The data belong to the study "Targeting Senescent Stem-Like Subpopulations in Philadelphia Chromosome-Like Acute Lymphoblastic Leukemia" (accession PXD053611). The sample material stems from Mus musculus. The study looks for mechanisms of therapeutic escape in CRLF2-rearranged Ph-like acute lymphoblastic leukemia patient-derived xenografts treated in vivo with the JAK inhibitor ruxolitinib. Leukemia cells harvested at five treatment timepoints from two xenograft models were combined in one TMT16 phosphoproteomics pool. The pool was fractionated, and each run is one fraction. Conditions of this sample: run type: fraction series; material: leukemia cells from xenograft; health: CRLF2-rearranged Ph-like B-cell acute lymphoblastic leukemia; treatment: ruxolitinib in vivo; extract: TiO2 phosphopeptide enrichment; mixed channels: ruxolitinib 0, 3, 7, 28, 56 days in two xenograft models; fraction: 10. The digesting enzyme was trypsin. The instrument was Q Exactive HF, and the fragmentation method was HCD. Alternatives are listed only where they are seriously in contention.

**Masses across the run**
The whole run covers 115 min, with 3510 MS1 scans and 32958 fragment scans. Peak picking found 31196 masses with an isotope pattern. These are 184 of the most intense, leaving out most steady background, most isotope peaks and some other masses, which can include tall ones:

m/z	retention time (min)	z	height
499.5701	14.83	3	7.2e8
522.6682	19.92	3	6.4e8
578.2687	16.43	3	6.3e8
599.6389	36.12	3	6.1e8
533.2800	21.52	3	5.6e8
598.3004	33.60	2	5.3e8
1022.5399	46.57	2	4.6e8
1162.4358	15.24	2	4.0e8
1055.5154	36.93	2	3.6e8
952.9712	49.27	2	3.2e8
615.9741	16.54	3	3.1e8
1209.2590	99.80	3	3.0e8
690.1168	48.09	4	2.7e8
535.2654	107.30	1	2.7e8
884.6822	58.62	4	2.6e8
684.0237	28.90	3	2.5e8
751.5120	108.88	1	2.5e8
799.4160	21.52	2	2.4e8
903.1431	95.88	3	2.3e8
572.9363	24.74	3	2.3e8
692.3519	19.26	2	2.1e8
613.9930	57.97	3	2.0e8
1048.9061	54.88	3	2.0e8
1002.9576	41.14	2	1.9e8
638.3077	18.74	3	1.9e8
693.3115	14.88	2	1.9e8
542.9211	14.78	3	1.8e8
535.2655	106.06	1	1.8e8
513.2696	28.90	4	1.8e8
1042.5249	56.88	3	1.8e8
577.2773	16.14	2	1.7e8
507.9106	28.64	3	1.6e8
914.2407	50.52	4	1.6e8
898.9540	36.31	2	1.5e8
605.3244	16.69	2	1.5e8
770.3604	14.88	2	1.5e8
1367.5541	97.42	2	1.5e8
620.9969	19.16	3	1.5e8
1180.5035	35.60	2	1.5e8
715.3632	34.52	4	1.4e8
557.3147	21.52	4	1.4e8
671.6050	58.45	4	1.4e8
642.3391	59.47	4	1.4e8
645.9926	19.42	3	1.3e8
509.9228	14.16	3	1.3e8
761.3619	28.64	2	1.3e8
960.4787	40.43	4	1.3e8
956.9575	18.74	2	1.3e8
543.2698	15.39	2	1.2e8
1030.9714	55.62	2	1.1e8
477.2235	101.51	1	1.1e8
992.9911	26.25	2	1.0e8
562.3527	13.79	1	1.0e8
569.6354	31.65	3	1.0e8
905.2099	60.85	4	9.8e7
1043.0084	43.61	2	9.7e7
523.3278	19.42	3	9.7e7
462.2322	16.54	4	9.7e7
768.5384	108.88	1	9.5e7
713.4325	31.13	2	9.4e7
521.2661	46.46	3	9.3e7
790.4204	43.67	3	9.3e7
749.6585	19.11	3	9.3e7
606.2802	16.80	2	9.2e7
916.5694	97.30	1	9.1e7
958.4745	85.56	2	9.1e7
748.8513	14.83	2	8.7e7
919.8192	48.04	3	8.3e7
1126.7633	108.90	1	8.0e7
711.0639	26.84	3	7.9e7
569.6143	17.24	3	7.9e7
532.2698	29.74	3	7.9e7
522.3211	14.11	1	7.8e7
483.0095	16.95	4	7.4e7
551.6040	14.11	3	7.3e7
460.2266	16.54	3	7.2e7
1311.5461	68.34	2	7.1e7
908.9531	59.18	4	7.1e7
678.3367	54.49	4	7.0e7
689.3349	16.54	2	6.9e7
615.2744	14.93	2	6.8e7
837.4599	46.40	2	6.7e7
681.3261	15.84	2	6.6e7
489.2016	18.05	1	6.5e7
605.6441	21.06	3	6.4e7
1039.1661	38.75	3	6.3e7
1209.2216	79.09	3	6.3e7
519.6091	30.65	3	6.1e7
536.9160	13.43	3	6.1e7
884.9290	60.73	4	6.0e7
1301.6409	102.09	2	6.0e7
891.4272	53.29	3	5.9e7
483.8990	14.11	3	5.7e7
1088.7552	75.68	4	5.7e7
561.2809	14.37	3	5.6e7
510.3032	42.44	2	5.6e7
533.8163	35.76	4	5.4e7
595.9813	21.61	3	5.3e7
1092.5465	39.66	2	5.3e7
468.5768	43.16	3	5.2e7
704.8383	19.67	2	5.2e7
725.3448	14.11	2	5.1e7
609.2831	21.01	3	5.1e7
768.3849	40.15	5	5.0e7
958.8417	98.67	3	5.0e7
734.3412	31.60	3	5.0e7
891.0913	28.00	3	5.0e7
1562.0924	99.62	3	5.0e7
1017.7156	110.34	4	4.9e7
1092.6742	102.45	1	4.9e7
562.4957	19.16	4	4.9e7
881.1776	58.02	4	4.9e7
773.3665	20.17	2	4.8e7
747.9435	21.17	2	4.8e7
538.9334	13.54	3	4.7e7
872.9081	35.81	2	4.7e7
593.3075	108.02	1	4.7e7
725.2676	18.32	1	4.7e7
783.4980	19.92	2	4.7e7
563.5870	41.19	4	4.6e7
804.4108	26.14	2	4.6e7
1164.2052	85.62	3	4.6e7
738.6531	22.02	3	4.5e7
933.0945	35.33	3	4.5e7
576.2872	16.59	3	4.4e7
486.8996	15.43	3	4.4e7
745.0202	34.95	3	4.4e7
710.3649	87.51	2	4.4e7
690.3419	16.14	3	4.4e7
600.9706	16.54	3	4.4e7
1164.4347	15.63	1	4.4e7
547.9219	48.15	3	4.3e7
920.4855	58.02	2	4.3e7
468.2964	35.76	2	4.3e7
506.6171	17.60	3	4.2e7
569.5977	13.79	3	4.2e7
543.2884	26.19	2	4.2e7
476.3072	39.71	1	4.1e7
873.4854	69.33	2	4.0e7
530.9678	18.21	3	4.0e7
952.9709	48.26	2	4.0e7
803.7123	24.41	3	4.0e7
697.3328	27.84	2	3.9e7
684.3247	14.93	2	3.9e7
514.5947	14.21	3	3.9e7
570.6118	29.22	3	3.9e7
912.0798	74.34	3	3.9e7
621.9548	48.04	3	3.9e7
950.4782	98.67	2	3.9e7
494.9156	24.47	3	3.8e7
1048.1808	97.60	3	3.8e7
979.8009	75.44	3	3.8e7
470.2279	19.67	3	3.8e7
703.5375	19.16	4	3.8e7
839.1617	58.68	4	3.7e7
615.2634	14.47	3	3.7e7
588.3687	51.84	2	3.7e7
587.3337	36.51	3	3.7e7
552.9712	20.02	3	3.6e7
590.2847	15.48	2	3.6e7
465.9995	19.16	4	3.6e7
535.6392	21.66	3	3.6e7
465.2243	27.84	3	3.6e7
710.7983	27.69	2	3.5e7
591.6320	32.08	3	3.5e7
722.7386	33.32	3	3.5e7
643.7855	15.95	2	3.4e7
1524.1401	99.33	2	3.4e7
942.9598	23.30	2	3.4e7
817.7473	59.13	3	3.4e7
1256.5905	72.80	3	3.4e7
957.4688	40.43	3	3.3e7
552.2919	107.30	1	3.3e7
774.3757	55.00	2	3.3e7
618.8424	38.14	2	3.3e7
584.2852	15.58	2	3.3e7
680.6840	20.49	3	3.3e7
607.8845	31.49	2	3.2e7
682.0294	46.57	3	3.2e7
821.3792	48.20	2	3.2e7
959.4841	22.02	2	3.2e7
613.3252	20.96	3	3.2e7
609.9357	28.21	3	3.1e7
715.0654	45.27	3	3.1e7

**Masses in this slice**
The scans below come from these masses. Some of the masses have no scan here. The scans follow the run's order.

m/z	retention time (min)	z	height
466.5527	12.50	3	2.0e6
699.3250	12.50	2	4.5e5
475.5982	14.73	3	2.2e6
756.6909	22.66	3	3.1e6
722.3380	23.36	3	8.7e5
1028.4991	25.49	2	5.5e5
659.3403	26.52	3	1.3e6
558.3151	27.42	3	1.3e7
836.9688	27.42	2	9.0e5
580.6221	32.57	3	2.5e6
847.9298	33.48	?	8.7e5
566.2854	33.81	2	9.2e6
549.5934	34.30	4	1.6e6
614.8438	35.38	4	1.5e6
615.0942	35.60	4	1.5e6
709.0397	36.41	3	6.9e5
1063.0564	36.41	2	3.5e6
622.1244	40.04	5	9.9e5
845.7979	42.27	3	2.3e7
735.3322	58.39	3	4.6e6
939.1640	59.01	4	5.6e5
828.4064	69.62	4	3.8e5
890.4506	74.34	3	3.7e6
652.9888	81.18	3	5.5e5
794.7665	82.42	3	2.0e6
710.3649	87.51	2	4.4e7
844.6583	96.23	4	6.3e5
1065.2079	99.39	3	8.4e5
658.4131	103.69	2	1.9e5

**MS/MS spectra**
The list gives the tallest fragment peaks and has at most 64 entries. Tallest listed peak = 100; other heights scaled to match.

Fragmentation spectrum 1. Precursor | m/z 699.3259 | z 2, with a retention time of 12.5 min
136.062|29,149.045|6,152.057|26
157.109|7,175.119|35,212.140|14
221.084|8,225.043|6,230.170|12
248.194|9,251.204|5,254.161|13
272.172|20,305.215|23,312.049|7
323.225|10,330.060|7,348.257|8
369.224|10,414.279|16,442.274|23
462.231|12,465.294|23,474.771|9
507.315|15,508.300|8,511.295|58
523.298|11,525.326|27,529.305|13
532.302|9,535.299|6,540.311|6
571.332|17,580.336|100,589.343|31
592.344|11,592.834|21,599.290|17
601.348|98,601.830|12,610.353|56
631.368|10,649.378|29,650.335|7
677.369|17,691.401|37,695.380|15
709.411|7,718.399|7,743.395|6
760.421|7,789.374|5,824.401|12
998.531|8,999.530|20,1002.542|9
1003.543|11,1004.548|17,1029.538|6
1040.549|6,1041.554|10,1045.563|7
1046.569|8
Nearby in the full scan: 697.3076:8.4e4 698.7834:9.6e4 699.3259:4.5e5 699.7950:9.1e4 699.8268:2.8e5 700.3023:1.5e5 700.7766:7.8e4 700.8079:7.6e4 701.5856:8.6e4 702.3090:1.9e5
Peaks accounted for:
y1-H2O: 157.109
y1: 175.119
y2-H2O: 254.161
y2: 272.172
cleaved tag: 305.215
a1: 414.279
b1: 442.274
y4-H2O: 507.315
y4-NH3: 508.300
b2-H3PO4: 511.295
y4: 525.326
precursor-H3PO4++: 650.335
y6-H3PO4: 691.401
y6: 789.374
What it could be:
1) [TMTpro]-HS[Phospho]PS[Phospho]PRPR (99%)

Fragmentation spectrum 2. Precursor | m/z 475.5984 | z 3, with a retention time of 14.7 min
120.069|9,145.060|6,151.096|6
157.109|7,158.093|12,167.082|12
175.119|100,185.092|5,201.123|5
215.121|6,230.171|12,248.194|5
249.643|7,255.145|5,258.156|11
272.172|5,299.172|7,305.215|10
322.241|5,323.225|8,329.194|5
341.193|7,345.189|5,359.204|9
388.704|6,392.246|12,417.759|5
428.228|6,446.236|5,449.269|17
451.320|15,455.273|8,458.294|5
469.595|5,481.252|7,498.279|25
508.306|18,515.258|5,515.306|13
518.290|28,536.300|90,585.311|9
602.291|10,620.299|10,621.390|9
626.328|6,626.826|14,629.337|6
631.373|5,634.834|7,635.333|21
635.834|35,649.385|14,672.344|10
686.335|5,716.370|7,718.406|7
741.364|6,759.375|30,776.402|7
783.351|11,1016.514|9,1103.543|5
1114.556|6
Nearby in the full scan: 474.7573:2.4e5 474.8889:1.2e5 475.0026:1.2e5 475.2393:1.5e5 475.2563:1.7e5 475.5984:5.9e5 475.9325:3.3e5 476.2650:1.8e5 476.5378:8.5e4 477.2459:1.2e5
Peaks accounted for:
int GS: 145.060
y1-H2O: 157.109
y1-NH3: 158.093
int SP-H2O: 167.082
y1: 175.119
int SP: 185.092
int SI: 201.123
y4-NH3++: 249.643
y4++: 258.156
cleaved tag: 305.215
int PSR: 341.193
y6++: 345.189
y7++: 388.704
b1: 392.246
int SPSR: 428.228
b2: 449.269
precursor-H2O+++: 469.595
y4-NH3: 498.279
a3: 508.306
y4: 515.306
b3-H2O: 518.290
b3: 536.300
y5-NH3: 585.311
a4: 621.390
b4-H2O: 631.373
b4: 649.385
y6-NH3: 672.344
b5-H2O: 718.406
y7-NH3: 759.375
y7: 776.402
y10-NH3: 1016.514
What it could be:
1) [TMTpro]-SGSISSSPSRR (99%)

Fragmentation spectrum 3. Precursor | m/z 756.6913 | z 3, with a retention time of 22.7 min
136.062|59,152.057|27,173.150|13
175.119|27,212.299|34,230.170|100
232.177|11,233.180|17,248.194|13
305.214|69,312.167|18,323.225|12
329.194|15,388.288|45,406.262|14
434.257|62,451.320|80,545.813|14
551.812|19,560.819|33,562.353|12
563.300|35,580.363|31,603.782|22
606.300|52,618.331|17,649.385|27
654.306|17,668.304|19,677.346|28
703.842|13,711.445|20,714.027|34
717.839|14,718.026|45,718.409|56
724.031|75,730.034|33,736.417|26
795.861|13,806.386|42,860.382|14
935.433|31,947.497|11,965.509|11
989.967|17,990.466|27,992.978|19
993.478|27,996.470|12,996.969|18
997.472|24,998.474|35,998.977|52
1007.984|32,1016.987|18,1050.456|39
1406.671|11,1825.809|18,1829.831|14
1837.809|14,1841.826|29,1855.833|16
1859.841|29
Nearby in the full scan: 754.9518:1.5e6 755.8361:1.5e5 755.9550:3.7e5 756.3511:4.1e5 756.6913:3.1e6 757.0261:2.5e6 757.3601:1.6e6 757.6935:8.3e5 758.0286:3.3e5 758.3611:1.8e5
Peaks accounted for:
cleaved tag: 305.214
a1: 406.262
b1: 434.257
y1: 451.320
y7-H3PO4++: 560.819
y2-H2O: 562.353
b2: 563.300
y2: 580.363
b7++: 603.782
y8-H3PO4++: 618.331
y3-H3PO4: 649.385
b8++: 668.304
b3: 677.346
b9++: 717.839
precursor-H3PO4+++: 724.031
y4-H3PO4: 736.417
b11-H3PO4++: 795.861
b4: 806.386
b12-H3PO4++: 860.382
b5: 935.433
b6: 1050.456
What it could be:
1) [TMTpro]-EENEEDREVSS[Phospho]EK[TMTpro] (95%)

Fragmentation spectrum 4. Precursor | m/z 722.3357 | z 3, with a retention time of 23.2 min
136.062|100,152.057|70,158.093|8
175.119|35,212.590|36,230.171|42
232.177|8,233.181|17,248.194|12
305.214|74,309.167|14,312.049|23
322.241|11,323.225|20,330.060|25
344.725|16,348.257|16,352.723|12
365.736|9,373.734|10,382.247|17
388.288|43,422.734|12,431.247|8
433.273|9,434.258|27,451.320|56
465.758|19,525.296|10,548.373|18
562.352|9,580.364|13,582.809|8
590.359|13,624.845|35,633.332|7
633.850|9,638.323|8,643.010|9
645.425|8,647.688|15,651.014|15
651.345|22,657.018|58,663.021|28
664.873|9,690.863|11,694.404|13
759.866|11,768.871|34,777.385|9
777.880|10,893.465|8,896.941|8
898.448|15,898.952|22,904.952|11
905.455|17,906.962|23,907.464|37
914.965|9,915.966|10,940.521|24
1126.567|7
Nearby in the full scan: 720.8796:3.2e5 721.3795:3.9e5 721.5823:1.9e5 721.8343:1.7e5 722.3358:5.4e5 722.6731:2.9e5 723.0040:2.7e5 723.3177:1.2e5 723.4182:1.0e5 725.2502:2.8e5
Peaks accounted for:
cleaved tag: 305.214
b3++: 373.734
b4-NH3++: 422.734
b4++: 431.247
b1: 434.258
y1: 451.320
b5-H3PO4++: 465.758
y2-H2O: 562.352
y2: 580.364
b2: 590.359
y3: 694.404
What it could be:
1) [TMTpro]-ERRDS[Phospho]FS[Phospho]ENEK[TMTpro] (90%)

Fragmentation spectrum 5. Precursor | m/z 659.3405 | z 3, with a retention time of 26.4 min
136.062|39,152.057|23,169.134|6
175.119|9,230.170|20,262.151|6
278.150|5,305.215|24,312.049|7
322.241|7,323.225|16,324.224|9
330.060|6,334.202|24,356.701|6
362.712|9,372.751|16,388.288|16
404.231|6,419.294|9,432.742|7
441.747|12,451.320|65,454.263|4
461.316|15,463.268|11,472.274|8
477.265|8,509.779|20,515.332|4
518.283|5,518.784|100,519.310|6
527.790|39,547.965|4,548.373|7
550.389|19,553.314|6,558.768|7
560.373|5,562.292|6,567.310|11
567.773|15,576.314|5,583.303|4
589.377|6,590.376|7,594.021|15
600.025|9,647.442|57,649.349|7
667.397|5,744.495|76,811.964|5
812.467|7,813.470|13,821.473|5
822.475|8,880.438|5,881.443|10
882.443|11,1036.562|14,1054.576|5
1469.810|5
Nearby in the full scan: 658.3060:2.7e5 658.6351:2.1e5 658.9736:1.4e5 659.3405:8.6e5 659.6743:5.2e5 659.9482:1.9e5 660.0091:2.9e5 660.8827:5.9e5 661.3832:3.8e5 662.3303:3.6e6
Peaks accounted for:
cleaved tag: 305.215
y3++: 324.224
b3-H3PO4++: 334.202
b4-H3PO4++: 362.712
y4++: 372.751
b6-H3PO4++: 441.747
y1: 451.320
b1: 461.316
b7-H3PO4++: 477.265
y7-H2O++: 518.283
y2: 550.389
b8-H3PO4++: 567.773
y3: 647.442
b3-H3PO4: 667.397
y4: 744.495
What it could be:
1) [TMTpro]-RHS[Phospho]GTGAT[Phospho]PPVK[TMTpro] (99%)

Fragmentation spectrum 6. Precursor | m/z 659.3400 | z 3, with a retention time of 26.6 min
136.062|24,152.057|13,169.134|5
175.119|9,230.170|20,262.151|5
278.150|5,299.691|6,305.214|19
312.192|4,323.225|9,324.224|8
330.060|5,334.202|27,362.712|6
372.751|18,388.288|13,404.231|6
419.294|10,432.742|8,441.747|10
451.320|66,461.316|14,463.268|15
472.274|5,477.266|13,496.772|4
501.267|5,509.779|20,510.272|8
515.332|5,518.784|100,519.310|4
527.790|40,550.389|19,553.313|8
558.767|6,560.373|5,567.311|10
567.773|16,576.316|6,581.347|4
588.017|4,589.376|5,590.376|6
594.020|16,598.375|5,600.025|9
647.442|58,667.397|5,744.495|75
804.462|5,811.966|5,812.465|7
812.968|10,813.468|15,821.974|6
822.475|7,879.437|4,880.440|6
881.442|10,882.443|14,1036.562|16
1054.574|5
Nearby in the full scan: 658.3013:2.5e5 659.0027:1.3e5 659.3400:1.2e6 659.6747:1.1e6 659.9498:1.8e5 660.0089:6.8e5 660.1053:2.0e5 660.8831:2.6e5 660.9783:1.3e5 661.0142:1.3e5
The same precursor as scan 5 and at about the same time. Recurring here: scan 5's b1, y1, y2, y3, y3++, y4 and y4++.
Peaks accounted for:
b2++: 299.691
cleaved tag: 305.214
y3++: 324.224
b3-H3PO4++: 334.202
b4-H3PO4++: 362.712
y4++: 372.751
b6-H3PO4++: 441.747
y1: 451.320
b1: 461.316
b7-H3PO4++: 477.266
y2: 550.389
b8-H3PO4++: 567.773
b2-NH3: 581.347
b2: 598.375
y3: 647.442
b3-H3PO4: 667.397
y4: 744.495
What it could be:
1) [TMTpro]-RHS[Phospho]GTGAT[Phospho]PPVK[TMTpro] (99%)

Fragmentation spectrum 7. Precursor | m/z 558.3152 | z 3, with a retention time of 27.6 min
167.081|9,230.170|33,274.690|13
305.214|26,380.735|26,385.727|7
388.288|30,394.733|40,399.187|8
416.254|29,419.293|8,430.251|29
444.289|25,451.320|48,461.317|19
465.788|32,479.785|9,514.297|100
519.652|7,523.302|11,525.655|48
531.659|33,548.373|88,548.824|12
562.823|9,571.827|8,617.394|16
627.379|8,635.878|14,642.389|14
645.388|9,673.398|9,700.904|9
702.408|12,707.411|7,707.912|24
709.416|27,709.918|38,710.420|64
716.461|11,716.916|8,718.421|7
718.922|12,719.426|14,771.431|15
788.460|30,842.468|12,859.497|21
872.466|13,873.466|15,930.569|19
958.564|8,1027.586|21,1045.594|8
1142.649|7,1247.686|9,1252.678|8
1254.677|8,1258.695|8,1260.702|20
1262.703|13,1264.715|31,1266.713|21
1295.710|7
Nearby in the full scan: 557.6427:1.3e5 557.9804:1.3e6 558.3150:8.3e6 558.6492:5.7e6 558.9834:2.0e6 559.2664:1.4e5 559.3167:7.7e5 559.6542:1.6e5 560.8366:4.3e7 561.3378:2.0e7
Peaks accounted for:
y2++: 274.690
cleaved tag: 305.214
b4-H2O++: 385.727
b4++: 394.733
int PTEA: 399.187
b5++: 430.251
y1: 451.320
b1: 461.317
b6++: 479.785
b7-H3PO4++: 514.297
precursor-H3PO4+++: 525.655
y2: 548.373
b8-H3PO4++: 562.823
y3-H3PO4: 617.394
b3-NH3: 642.389
y4-H3PO4: 716.461
b4-NH3: 771.431
b4: 788.460
b5-NH3: 842.468
b5: 859.497
a6: 930.569
b6: 958.564
b7-H3PO4: 1027.586
What it could be:
1) [TMTpro]-RPTEAVS[Phospho]PK[TMTpro] (99%)

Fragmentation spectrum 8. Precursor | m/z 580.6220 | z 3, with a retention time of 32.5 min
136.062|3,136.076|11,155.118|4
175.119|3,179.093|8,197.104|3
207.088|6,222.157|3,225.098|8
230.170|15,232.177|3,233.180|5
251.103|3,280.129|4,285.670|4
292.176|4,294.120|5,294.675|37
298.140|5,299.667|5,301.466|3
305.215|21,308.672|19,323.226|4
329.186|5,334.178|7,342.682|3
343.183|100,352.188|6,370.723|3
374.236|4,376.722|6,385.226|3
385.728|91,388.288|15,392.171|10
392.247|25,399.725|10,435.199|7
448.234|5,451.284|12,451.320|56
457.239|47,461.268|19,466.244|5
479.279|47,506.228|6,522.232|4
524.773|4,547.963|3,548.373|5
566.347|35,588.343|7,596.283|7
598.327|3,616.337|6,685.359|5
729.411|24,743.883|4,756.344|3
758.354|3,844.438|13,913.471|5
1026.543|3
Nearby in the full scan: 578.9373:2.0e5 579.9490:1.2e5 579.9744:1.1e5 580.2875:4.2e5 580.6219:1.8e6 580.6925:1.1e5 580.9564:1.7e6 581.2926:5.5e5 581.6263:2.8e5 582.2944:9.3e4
Peaks accounted for:
Imm-Y: 136.076
int SH-CO: 197.104
int SH-H2O: 207.088
int SH: 225.098
b3-H2O++: 299.667
cleaved tag: 305.215
b3++: 308.672
b4-H3PO4++: 343.183
b4++: 392.171
b1: 392.247
b5-H3PO4++: 399.725
a2: 451.284
y1: 451.320
b6-H3PO4++: 457.239
b2-H2O: 461.268
b2: 479.279
b6++: 506.228
precursor-H3PO4+++: 547.963
y2: 566.347
a3: 588.343
b8-H3PO4++: 596.283
b3-H2O: 598.327
b3: 616.337
b4-H3PO4: 685.359
y3: 729.411
y4: 844.438
b6-H3PO4: 913.471
y6-H3PO4: 1026.543
What it could be:
1) [TMTpro]-SSHS[Phospho]LDYDK[TMTpro] (99%)

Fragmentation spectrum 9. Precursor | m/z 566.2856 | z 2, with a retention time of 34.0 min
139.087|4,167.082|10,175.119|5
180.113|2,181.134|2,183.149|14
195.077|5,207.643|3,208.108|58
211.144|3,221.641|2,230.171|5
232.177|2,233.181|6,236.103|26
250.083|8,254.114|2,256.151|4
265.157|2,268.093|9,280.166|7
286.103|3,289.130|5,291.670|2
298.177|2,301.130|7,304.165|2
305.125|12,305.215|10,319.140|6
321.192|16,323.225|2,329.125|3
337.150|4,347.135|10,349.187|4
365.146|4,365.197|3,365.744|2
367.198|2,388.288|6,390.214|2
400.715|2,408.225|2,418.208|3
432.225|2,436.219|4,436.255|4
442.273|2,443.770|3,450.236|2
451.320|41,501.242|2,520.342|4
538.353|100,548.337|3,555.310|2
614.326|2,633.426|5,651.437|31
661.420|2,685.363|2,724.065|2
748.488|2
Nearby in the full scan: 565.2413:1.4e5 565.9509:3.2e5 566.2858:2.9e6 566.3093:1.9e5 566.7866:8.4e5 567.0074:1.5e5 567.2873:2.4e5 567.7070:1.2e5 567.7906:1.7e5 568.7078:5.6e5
Peaks accounted for:
int PLS-H2O: 280.166
b3-H3PO4: 286.103
int PLS: 298.177
cleaved tag: 305.215
y4-H2O++: 365.744
y1: 451.320
y2-H2O: 520.342
y2: 538.353
y3-H2O: 633.426
y3: 651.437
y4: 748.488
What it could be:
1) [Acetyl]-SSS[Phospho]PLSK[TMTpro] (50%)
2) [Acetyl]-SS[Phospho]SPLSK[TMTpro] (15%)
3) something unlisted (35%)
The peaks do not settle the modification site.

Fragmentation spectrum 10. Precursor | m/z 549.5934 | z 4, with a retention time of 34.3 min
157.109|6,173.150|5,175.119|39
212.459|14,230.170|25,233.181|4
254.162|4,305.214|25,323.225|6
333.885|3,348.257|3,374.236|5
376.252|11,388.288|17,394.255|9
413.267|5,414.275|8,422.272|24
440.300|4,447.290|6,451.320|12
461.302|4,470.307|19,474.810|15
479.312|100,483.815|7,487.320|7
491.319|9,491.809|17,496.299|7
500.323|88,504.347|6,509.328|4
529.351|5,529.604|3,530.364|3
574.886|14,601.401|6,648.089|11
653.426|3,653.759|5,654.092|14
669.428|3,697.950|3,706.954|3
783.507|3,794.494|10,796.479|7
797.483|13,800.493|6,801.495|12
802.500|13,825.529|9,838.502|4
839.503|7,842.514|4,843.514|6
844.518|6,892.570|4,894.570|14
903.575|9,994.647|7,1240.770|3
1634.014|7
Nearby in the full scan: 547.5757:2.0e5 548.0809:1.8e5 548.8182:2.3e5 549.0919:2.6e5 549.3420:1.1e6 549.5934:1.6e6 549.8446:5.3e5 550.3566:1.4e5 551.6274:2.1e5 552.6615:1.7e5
Peaks accounted for:
cleaved tag: 305.214
a1: 348.257
b1: 376.252
b3++: 440.300
b2: 447.290
y1: 451.320
b4-H3PO4++: 474.810
y2-H2O: 530.364
y5++: 574.886
What it could be:
1) [TMTpro]-AAK[TMTpro]S[Phospho]PAK[TMTpro]PK[TMTpro] picked at isotope +1 (75%)
2) something unlisted (25%)

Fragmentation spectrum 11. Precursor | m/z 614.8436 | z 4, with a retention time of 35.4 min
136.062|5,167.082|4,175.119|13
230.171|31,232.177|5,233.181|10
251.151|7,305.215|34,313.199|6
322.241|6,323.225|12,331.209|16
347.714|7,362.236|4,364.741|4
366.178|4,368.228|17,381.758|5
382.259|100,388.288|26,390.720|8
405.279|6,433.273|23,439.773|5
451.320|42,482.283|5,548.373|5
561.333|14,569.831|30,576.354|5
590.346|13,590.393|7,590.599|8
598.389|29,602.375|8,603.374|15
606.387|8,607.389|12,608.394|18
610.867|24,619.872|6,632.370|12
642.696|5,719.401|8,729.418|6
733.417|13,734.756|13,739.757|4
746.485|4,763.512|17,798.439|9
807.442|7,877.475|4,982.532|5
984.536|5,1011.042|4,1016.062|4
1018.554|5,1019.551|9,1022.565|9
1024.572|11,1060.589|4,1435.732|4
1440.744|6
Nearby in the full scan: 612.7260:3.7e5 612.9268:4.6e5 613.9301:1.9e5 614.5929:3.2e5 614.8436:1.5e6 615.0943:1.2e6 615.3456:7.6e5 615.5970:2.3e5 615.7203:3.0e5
Peaks accounted for:
cleaved tag: 305.215
int GVR: 313.199
y4++: 382.259
a1: 405.279
b1: 433.273
y5++: 439.773
y1: 451.320
b2: 561.333
b5++: 576.354
precursor-H3PO4++++: 590.346
y2-NH3: 590.393
precursor-H3PO4++++ 13C: 590.599
b6-H2O++: 610.867
b6++: 619.872
b3: 632.370
b4: 719.401
y4-NH3: 746.485
y4: 763.512
What it could be:
1) [TMTpro]-QQASK[TMTpro]SPY[Phospho]N[Deamidated]GVRK[TMTpro] (80%)
2) something unlisted (20%)

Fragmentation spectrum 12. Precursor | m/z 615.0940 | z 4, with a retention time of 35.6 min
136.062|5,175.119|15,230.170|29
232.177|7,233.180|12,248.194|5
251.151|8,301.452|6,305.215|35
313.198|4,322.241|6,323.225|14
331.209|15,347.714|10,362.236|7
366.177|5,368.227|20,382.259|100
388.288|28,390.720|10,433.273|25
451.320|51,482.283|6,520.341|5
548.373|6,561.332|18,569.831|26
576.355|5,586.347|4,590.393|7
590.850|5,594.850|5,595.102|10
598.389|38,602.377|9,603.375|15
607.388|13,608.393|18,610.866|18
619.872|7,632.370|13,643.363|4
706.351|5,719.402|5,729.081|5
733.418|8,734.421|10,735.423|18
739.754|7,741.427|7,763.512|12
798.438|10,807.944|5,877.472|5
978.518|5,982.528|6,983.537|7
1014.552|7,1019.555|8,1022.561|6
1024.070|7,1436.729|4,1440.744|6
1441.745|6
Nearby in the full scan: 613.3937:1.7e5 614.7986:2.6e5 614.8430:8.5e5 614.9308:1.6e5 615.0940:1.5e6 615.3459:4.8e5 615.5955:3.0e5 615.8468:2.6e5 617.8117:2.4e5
Peaks accounted for:
cleaved tag: 305.215
int GVR: 313.198
y4++: 382.259
b1: 433.273
y1: 451.320
b2: 561.332
b5++: 576.355
y2-NH3: 590.393
b6-H2O++: 610.866
b6++: 619.872
b3: 632.370
b4: 719.402
y4: 763.512
What it could be:
1) [TMTpro]-QQASK[TMTpro]SPY[Phospho]N[Deamidated]GVRK[TMTpro] picked at isotope +1 (75%)
2) something unlisted (25%)

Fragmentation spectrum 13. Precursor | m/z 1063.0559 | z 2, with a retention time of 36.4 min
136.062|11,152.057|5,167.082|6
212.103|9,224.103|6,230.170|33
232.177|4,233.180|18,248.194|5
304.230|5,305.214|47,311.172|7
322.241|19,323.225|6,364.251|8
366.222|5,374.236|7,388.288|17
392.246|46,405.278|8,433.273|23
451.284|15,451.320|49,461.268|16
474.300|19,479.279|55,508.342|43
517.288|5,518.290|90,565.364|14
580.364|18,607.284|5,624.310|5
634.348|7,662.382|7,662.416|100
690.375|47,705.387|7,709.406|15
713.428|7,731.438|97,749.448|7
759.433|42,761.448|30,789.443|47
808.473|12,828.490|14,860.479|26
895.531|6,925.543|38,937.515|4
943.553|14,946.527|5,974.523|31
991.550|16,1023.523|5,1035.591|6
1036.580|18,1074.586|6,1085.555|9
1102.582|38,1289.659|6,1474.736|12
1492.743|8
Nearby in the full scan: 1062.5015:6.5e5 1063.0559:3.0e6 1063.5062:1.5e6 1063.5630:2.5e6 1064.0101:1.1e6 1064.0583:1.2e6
Peaks accounted for:
int PN: 212.103
cleaved tag: 305.214
int PNV: 311.172
a1: 364.251
b1: 392.246
a2: 451.284
y1: 451.320
b2-H2O: 461.268
b2: 479.279
y2: 508.342
y3: 565.364
y9-H2O++: 624.310
a4: 662.382
y4: 662.416
b4: 690.375
y5-H3PO4: 731.438
a5: 761.448
b5: 789.443
y6-H3PO4: 828.490
b6: 860.479
y7-H3PO4: 925.543
a7: 946.527
b7: 974.523
y7: 1023.523
a8: 1074.586
b8-NH3: 1085.555
b8: 1102.582
What it could be:
1) [TMTpro]-SSPNVANQPPS[Phospho]PGGK[TMTpro] (99%)

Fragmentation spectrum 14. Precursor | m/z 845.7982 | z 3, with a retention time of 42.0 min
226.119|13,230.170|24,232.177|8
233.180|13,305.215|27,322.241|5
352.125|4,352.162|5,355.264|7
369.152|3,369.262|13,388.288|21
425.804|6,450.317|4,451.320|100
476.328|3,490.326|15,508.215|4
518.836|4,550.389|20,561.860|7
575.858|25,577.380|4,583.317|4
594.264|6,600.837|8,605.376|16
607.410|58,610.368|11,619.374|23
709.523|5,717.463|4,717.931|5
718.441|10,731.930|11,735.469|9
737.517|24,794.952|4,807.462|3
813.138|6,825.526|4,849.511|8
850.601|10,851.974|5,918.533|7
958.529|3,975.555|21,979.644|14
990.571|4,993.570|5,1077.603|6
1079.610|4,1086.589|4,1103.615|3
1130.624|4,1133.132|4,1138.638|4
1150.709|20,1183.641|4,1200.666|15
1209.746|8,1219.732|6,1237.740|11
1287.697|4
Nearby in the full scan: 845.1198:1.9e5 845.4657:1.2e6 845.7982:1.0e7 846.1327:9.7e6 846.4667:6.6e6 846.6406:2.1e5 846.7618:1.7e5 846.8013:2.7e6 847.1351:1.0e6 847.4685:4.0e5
Peaks accounted for:
cleaved tag: 305.215
b1++: 369.262
b2++: 425.804
y1: 451.320
b3++: 490.326
a1: 709.523
b1: 737.517
b2: 850.601
b3: 979.644
What it could be:
1) [TMTpro]-K[TMTpro]IEFY[Phospho]K[TMTpro]DS[Phospho]K[TMTpro] picked at isotope +1 (90%)

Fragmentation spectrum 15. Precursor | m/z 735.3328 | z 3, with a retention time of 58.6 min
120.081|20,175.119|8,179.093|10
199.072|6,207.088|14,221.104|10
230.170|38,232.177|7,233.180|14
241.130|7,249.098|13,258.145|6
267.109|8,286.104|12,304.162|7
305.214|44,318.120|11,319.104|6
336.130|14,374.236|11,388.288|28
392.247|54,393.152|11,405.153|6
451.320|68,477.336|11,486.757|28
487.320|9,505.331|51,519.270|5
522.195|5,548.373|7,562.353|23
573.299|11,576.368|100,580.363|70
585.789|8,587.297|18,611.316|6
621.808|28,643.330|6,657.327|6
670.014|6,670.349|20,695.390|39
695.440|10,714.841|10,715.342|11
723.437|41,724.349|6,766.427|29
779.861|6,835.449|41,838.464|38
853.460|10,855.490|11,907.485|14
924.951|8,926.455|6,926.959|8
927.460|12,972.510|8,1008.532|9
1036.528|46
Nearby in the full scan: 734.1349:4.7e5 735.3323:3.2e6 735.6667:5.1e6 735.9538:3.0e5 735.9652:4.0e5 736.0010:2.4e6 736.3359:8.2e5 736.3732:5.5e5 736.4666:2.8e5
Peaks accounted for:
Imm-F: 120.081
int EH-H2O: 249.098
int EH: 267.109
cleaved tag: 305.214
b1: 392.247
y1: 451.320
a2: 477.336
y6-H3PO4++: 486.757
b2-H2O: 487.320
b2: 505.331
a3: 548.373
y2-H2O: 562.353
b3: 576.368
y2: 580.363
b8-H3PO4++: 587.297
y3: 695.390
a4: 695.440
b4: 723.437
y4: 766.427
y5-H3PO4: 835.449
b5: 838.464
b6-H3PO4: 907.485
y6-H3PO4: 972.510
b7-H3PO4: 1036.528
What it could be:
1) [TMTpro]-SLAFDS[Phospho]EHS[Phospho]ADEK[TMTpro] (99%)

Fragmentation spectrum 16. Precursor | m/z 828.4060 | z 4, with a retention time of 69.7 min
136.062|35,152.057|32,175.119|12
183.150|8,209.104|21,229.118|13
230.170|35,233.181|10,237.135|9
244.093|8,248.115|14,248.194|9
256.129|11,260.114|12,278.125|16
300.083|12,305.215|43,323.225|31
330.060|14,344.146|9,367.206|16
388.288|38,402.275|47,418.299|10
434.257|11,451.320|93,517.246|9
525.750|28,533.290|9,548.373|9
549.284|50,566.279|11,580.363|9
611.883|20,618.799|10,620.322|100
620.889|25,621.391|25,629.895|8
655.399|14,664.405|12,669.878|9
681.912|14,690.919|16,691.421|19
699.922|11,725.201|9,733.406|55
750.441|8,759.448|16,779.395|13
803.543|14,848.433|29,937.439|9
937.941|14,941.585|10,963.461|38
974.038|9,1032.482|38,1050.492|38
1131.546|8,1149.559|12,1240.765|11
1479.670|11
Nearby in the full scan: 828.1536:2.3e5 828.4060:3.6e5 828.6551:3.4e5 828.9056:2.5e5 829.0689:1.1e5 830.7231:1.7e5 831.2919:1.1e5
Peaks accounted for:
int HA: 209.104
int LD: 229.118
int VH: 237.135
int ASP: 256.129
cleaved tag: 305.215
int LDD: 344.146
y4++: 402.275
b1: 434.257
y1: 451.320
b2: 549.284
b3: 620.322
y9-H3PO4++: 620.889
y9-H3PO4++ 13C: 621.391
y10-H3PO4++: 664.405
y9++: 669.878
y11-H3PO4++: 699.922
b4: 733.406
y4: 803.543
b5: 848.433
b16-H3PO4++: 937.439
b16-H3PO4++ 13C: 937.941
b6: 963.461
b7-H2O: 1032.482
b7: 1050.492
b8-H2O: 1131.546
b8: 1149.559
y9-H3PO4: 1240.765
b12-H3PO4: 1479.670
What it could be:
1) [TMTpro]-EDALDDSVSSS[Phospho]SVHASPLASS[Phospho]PVRK[TMTpro] picked at isotope +1 (25%)
2) [TMTpro]-EDALDDSVSSSS[Phospho]VHASPLASS[Phospho]PVRK[TMTpro] picked at isotope +1 (25%)
3) [TMTpro]-EDALDDSVSS[Phospho]SSVHASPLASS[Phospho]PVRK[TMTpro] picked at isotope +1 (20%)
4) [TMTpro]-EDALDDSVSSS[Phospho]SVHASPLAS[Phospho]SPVRK[TMTpro] picked at isotope +1 (5%)
5) something unlisted (25%)
The peaks do not settle the modification site.

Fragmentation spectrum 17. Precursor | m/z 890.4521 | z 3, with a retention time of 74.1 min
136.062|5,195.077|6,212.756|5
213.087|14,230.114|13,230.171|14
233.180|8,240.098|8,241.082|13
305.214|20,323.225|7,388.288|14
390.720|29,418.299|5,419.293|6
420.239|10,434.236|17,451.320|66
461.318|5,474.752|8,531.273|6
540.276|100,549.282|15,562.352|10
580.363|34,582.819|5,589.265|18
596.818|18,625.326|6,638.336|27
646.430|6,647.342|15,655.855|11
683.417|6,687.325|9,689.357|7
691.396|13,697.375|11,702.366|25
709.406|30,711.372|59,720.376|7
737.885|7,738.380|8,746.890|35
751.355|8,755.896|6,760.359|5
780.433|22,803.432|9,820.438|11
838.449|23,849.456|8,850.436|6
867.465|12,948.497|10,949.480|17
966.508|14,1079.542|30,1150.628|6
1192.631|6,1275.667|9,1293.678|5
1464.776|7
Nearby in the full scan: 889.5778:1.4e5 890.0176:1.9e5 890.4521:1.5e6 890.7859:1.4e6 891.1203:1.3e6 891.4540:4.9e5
Peaks accounted for:
int PD: 213.087
int TQ: 230.114
cleaved tag: 305.214
b4-H3PO4++: 390.720
b5-H3PO4++: 434.236
y1: 451.320
b1: 461.318
y5-H2O++: 474.752
b7-H3PO4++: 540.276
y2-H2O: 562.352
y2: 580.363
b7++: 589.265
b8-H3PO4++: 596.818
b9-H3PO4++: 647.342
a3: 683.417
b9-H2O++: 687.325
y3-H2O: 691.396
y3: 709.406
b10-H3PO4++: 711.372
b11-H3PO4++: 746.890
b10-H2O++: 751.355
b10++: 760.359
b4-H3PO4: 780.433
b12-H3PO4++: 803.432
y4-H2O: 820.438
y4: 838.449
b5-H3PO4: 867.465
y5-H2O: 948.497
y5-NH3: 949.480
y5: 966.508
b7-H3PO4: 1079.542
y7: 1150.628
b8-H3PO4: 1192.631
b9-H3PO4: 1293.678
What it could be:
1) [TMTpro]-RSYS[Phospho]SPDITQALQEEEK[TMTpro] (75%)
2) [TMTpro]-RS[Phospho]YSSPDITQALQEEEK[TMTpro] (15%)
3) [TMTpro]-RSYSS[Phospho]PDITQALQEEEK[TMTpro] (10%)
The peaks do not settle the modification site.

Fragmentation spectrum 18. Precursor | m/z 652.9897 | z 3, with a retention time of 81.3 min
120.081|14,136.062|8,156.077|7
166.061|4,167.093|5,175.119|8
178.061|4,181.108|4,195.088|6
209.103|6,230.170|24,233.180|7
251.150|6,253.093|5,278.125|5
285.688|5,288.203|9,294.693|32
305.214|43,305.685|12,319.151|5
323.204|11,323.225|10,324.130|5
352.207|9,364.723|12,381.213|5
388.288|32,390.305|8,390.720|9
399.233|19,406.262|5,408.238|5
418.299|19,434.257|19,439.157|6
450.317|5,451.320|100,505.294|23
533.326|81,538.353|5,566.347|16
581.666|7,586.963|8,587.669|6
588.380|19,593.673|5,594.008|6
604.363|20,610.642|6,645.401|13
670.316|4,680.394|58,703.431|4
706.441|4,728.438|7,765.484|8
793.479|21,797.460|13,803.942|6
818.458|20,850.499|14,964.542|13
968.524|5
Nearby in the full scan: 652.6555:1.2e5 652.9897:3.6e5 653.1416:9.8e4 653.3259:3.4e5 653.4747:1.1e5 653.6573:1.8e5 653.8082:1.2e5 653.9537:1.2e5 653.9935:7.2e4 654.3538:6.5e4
Peaks accounted for:
Imm-F: 120.081
int GH-CO: 167.093
int GH: 195.088
y2++: 294.693
cleaved tag: 305.214
y3++: 323.204
y4-H3PO4++: 364.723
a1: 390.305
b1: 418.299
y1: 451.320
b2: 533.326
y2: 588.380
y3: 645.401
b3: 680.394
y4-H3PO4: 728.438
a4: 765.484
b4: 793.479
b5: 850.499
b6: 964.542
What it could be:
1) [TMTpro]-LDFIGNS[Phospho]T[Phospho]GHK[TMTpro] (99%)

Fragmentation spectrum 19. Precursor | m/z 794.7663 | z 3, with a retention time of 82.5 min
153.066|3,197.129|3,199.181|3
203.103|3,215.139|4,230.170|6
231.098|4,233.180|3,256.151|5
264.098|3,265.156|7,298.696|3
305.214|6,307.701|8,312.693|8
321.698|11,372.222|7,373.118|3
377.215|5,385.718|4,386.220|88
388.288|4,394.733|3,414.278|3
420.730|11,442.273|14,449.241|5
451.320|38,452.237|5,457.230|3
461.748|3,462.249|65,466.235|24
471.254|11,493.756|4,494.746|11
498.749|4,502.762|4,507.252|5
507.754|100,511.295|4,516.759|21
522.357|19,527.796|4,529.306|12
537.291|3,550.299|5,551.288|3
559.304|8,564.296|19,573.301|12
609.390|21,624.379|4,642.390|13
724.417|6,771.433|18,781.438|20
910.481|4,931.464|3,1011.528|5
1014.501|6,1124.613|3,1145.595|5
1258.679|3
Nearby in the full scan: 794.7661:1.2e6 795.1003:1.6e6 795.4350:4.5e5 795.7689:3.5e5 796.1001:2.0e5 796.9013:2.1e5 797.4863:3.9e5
Peaks accounted for:
int TL-H2O: 197.129
int TE-CO: 203.103
int TL: 215.139
int TE: 231.098
b2-H2O++: 256.151
b2++: 265.156
cleaved tag: 305.214
b3-H2O++: 312.693
b3++: 321.698
b4-H2O++: 377.215
b4++: 386.220
a1: 414.278
b1: 442.273
y1: 451.320
b5-H2O++: 457.230
b5++: 466.235
b6-H2O++: 507.754
b2-H2O: 511.295
b6++: 516.759
y2: 522.357
b2: 529.306
b7-H2O++: 564.296
b7++: 573.301
y3: 609.390
b3-H2O: 624.379
b3: 642.390
y4: 724.417
b4: 771.433
y5: 781.438
y6: 910.481
b5: 931.464
y7: 1011.528
b6-H2O: 1014.501
y8: 1124.613
b7: 1145.595
b8: 1258.679
What it could be:
1) [TMTpro]-HSLEC[Carbamidomethyl]TLILTEGDSAK[TMTpro] (99%)

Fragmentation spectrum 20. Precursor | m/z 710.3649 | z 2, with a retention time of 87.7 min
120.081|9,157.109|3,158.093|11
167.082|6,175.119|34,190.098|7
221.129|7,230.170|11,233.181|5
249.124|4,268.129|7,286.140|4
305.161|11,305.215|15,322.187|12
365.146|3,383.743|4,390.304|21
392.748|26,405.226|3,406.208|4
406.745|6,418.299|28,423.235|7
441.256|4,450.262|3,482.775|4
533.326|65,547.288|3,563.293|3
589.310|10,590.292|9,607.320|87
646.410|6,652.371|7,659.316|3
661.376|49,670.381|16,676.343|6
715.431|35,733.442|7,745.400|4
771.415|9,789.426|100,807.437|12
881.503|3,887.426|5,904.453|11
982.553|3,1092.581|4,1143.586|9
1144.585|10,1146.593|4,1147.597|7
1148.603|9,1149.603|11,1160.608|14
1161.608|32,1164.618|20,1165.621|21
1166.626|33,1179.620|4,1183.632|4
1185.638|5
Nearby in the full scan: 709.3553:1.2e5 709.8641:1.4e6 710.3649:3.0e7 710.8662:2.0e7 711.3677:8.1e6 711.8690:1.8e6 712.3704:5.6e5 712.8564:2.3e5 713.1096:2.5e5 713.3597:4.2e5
Peaks accounted for:
Imm-F: 120.081
y1-H2O: 157.109
y1-NH3: 158.093
y1: 175.119
int TF-CO: 221.129
int TF: 249.124
int PST-H2O: 268.129
int PST: 286.140
y2-NH3: 305.161
cleaved tag: 305.215
y2: 322.187
a1: 390.304
y3-H2O: 405.226
y3-NH3: 406.208
b1: 418.299
y3: 423.235
b2: 533.326
y5-H2O: 589.310
y5-NH3: 590.292
y5: 607.320
b3: 646.410
precursor-H3PO4++: 661.376
y6-H3PO4: 676.343
b4-H3PO4: 715.431
y7-H3PO4: 789.426
y8-H3PO4: 904.453
What it could be:
1) [TMTpro]-IDIS[Phospho]PSTFR (99%)

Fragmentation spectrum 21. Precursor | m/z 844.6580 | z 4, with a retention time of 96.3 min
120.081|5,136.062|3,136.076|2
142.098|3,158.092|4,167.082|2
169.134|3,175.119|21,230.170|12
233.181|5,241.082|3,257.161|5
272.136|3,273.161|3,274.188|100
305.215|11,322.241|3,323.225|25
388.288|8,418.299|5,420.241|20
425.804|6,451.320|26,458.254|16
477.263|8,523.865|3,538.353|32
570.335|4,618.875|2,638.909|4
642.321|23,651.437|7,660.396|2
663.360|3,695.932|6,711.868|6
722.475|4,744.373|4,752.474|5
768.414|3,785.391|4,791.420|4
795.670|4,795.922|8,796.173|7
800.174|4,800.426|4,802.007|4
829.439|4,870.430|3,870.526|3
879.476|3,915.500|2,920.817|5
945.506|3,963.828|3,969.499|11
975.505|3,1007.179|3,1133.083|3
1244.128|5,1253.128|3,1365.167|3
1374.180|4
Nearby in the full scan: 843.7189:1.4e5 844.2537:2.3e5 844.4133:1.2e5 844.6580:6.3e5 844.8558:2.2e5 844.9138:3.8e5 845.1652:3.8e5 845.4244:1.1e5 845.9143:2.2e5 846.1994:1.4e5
Peaks accounted for:
y1-NH3: 158.092
y1: 175.119
y2-NH3: 257.161
int RD: 272.136
y4++: 273.161
y2: 274.188
cleaved tag: 305.215
b1: 420.241
y8++: 458.254
b2: 477.263
y17+++: 642.321
y7-NH3: 785.391
b6: 829.439
y16++: 879.476
y8: 915.500
What it could be:
1) [TMTpro]-DGPPSALGS[Phospho]RES[Phospho]LATLSELDLGAERDVR (55%)
2) [TMTpro]-DGPPSALGS[Phospho]RESLATLS[Phospho]ELDLGAERDVR (10%)
3) [TMTpro]-DGPPSALGSRES[Phospho]LATLS[Phospho]ELDLGAERDVR (5%)
4) something unlisted (30%)
The peaks do not settle the modification site.

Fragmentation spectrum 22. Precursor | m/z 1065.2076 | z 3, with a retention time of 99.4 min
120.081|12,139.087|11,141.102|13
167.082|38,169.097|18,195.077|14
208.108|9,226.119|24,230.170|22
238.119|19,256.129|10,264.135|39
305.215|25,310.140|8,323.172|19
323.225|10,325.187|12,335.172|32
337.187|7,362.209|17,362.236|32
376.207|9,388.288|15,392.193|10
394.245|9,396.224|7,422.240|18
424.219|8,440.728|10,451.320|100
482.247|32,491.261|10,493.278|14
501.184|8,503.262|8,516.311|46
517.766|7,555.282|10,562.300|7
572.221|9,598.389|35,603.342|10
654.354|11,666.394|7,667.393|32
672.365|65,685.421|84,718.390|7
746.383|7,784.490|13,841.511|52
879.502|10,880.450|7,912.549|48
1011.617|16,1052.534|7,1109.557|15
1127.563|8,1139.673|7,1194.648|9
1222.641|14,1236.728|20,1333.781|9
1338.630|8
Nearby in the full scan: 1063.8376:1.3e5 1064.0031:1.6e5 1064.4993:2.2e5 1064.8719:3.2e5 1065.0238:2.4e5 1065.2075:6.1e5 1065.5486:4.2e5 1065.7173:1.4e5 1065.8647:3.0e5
Peaks accounted for:
Imm-F: 120.081
int PA-CO: 141.102
int PA: 169.097
int PQ: 226.119
int PAS-H2O: 238.119
int PAS: 256.129
cleaved tag: 305.215
int PPQ: 323.172
int PQV: 325.187
b1: 362.236
int PQVA: 396.224
int PPQV: 422.240
y1: 451.320
int PPQVA: 493.278
b3: 516.311
y2: 598.389
b4: 603.342
y10++: 667.393
b5-H3PO4: 672.365
y3: 685.421
y4: 784.490
y5: 841.511
y6: 912.549
y7: 1011.617
b10-H3PO4: 1127.563
y8: 1139.673
y9: 1236.728
y10: 1333.781
b11: 1338.630
What it could be:
1) [TMTpro]-GPGSS[Phospho]PETAGIPASVS[Phospho]PPQVAGVSFK[TMTpro] picked at isotope +1 (65%)
2) [TMTpro]-GPGSS[Phospho]PETAGIPAS[Phospho]VSPPQVAGVSFK[TMTpro] picked at isotope +1 (25%)
3) [TMTpro]-GPGSSPET[Phospho]AGIPASVS[Phospho]PPQVAGVSFK[TMTpro] picked at isotope +1 (5%)
The peaks do not settle the modification site.

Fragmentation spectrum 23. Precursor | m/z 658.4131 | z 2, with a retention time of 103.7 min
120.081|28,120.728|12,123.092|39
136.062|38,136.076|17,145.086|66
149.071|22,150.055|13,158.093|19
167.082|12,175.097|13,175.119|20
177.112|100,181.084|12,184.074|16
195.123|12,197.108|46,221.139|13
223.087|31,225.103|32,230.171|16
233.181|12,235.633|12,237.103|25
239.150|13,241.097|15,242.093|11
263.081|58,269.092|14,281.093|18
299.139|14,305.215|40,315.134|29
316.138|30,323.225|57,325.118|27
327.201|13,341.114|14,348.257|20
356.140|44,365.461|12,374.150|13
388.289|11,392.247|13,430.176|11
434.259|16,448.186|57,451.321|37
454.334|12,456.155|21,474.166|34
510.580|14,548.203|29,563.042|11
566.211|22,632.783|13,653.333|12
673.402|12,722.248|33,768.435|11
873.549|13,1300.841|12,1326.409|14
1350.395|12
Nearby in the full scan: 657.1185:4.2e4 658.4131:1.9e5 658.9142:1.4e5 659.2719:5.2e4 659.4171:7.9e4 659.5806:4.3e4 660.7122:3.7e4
Peaks accounted for: none made
What it could be: not identified

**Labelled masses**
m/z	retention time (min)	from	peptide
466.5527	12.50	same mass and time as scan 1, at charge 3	[TMTpro]-HS[Phospho]PS[Phospho]PRPR
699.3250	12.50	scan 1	[TMTpro]-HS[Phospho]PS[Phospho]PRPR
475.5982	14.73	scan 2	[TMTpro]-SGSISSSPSRR
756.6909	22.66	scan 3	[TMTpro]-EENEEDREVSS[Phospho]EK[TMTpro]
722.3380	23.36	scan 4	[TMTpro]-ERRDS[Phospho]FS[Phospho]ENEK[TMTpro]
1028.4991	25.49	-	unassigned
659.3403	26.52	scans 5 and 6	[TMTpro]-RHS[Phospho]GTGAT[Phospho]PPVK[TMTpro]
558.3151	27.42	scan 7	[TMTpro]-RPTEAVS[Phospho]PK[TMTpro]
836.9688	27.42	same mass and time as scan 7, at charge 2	[TMTpro]-RPTEAVS[Phospho]PK[TMTpro]
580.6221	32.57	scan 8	[TMTpro]-SSHS[Phospho]LDYDK[TMTpro]
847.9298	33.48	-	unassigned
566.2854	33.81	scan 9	[Acetyl]-SSS[Phospho]PLSK[TMTpro] (uncertain)
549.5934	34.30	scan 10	[TMTpro]-AAK[TMTpro]S[Phospho]PAK[TMTpro]PK[TMTpro] picked at isotope +1 (uncertain)
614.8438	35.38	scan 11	[TMTpro]-QQASK[TMTpro]SPY[Phospho]N[Deamidated]GVRK[TMTpro] (uncertain)
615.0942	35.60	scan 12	[TMTpro]-QQASK[TMTpro]SPY[Phospho]N[Deamidated]GVRK[TMTpro] picked at isotope +1 (uncertain)
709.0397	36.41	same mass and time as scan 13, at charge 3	[TMTpro]-SSPNVANQPPS[Phospho]PGGK[TMTpro]
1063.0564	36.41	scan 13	[TMTpro]-SSPNVANQPPS[Phospho]PGGK[TMTpro]
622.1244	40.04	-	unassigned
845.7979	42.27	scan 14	[TMTpro]-K[TMTpro]IEFY[Phospho]K[TMTpro]DS[Phospho]K[TMTpro] picked at isotope +1
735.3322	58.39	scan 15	[TMTpro]-SLAFDS[Phospho]EHS[Phospho]ADEK[TMTpro]
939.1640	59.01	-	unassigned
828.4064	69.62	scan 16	[TMTpro]-EDALDDSVSSS[Phospho]SVHASPLASS[Phospho]PVRK[TMTpro] picked at isotope +1 (only a guess)
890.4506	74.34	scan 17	[TMTpro]-RSYS[Phospho]SPDITQALQEEEK[TMTpro] (site uncertain)
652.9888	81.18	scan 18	[TMTpro]-LDFIGNS[Phospho]T[Phospho]GHK[TMTpro]
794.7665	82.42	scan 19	[TMTpro]-HSLEC[Carbamidomethyl]TLILTEGDSAK[TMTpro]
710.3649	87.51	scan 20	[TMTpro]-IDIS[Phospho]PSTFR
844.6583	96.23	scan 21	[TMTpro]-DGPPSALGS[Phospho]RES[Phospho]LATLSELDLGAERDVR (uncertain)
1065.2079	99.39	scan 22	[TMTpro]-GPGSS[Phospho]PETAGIPASVS[Phospho]PPQVAGVSFK[TMTpro] picked at isotope +1 (site uncertain)
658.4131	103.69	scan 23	unassigned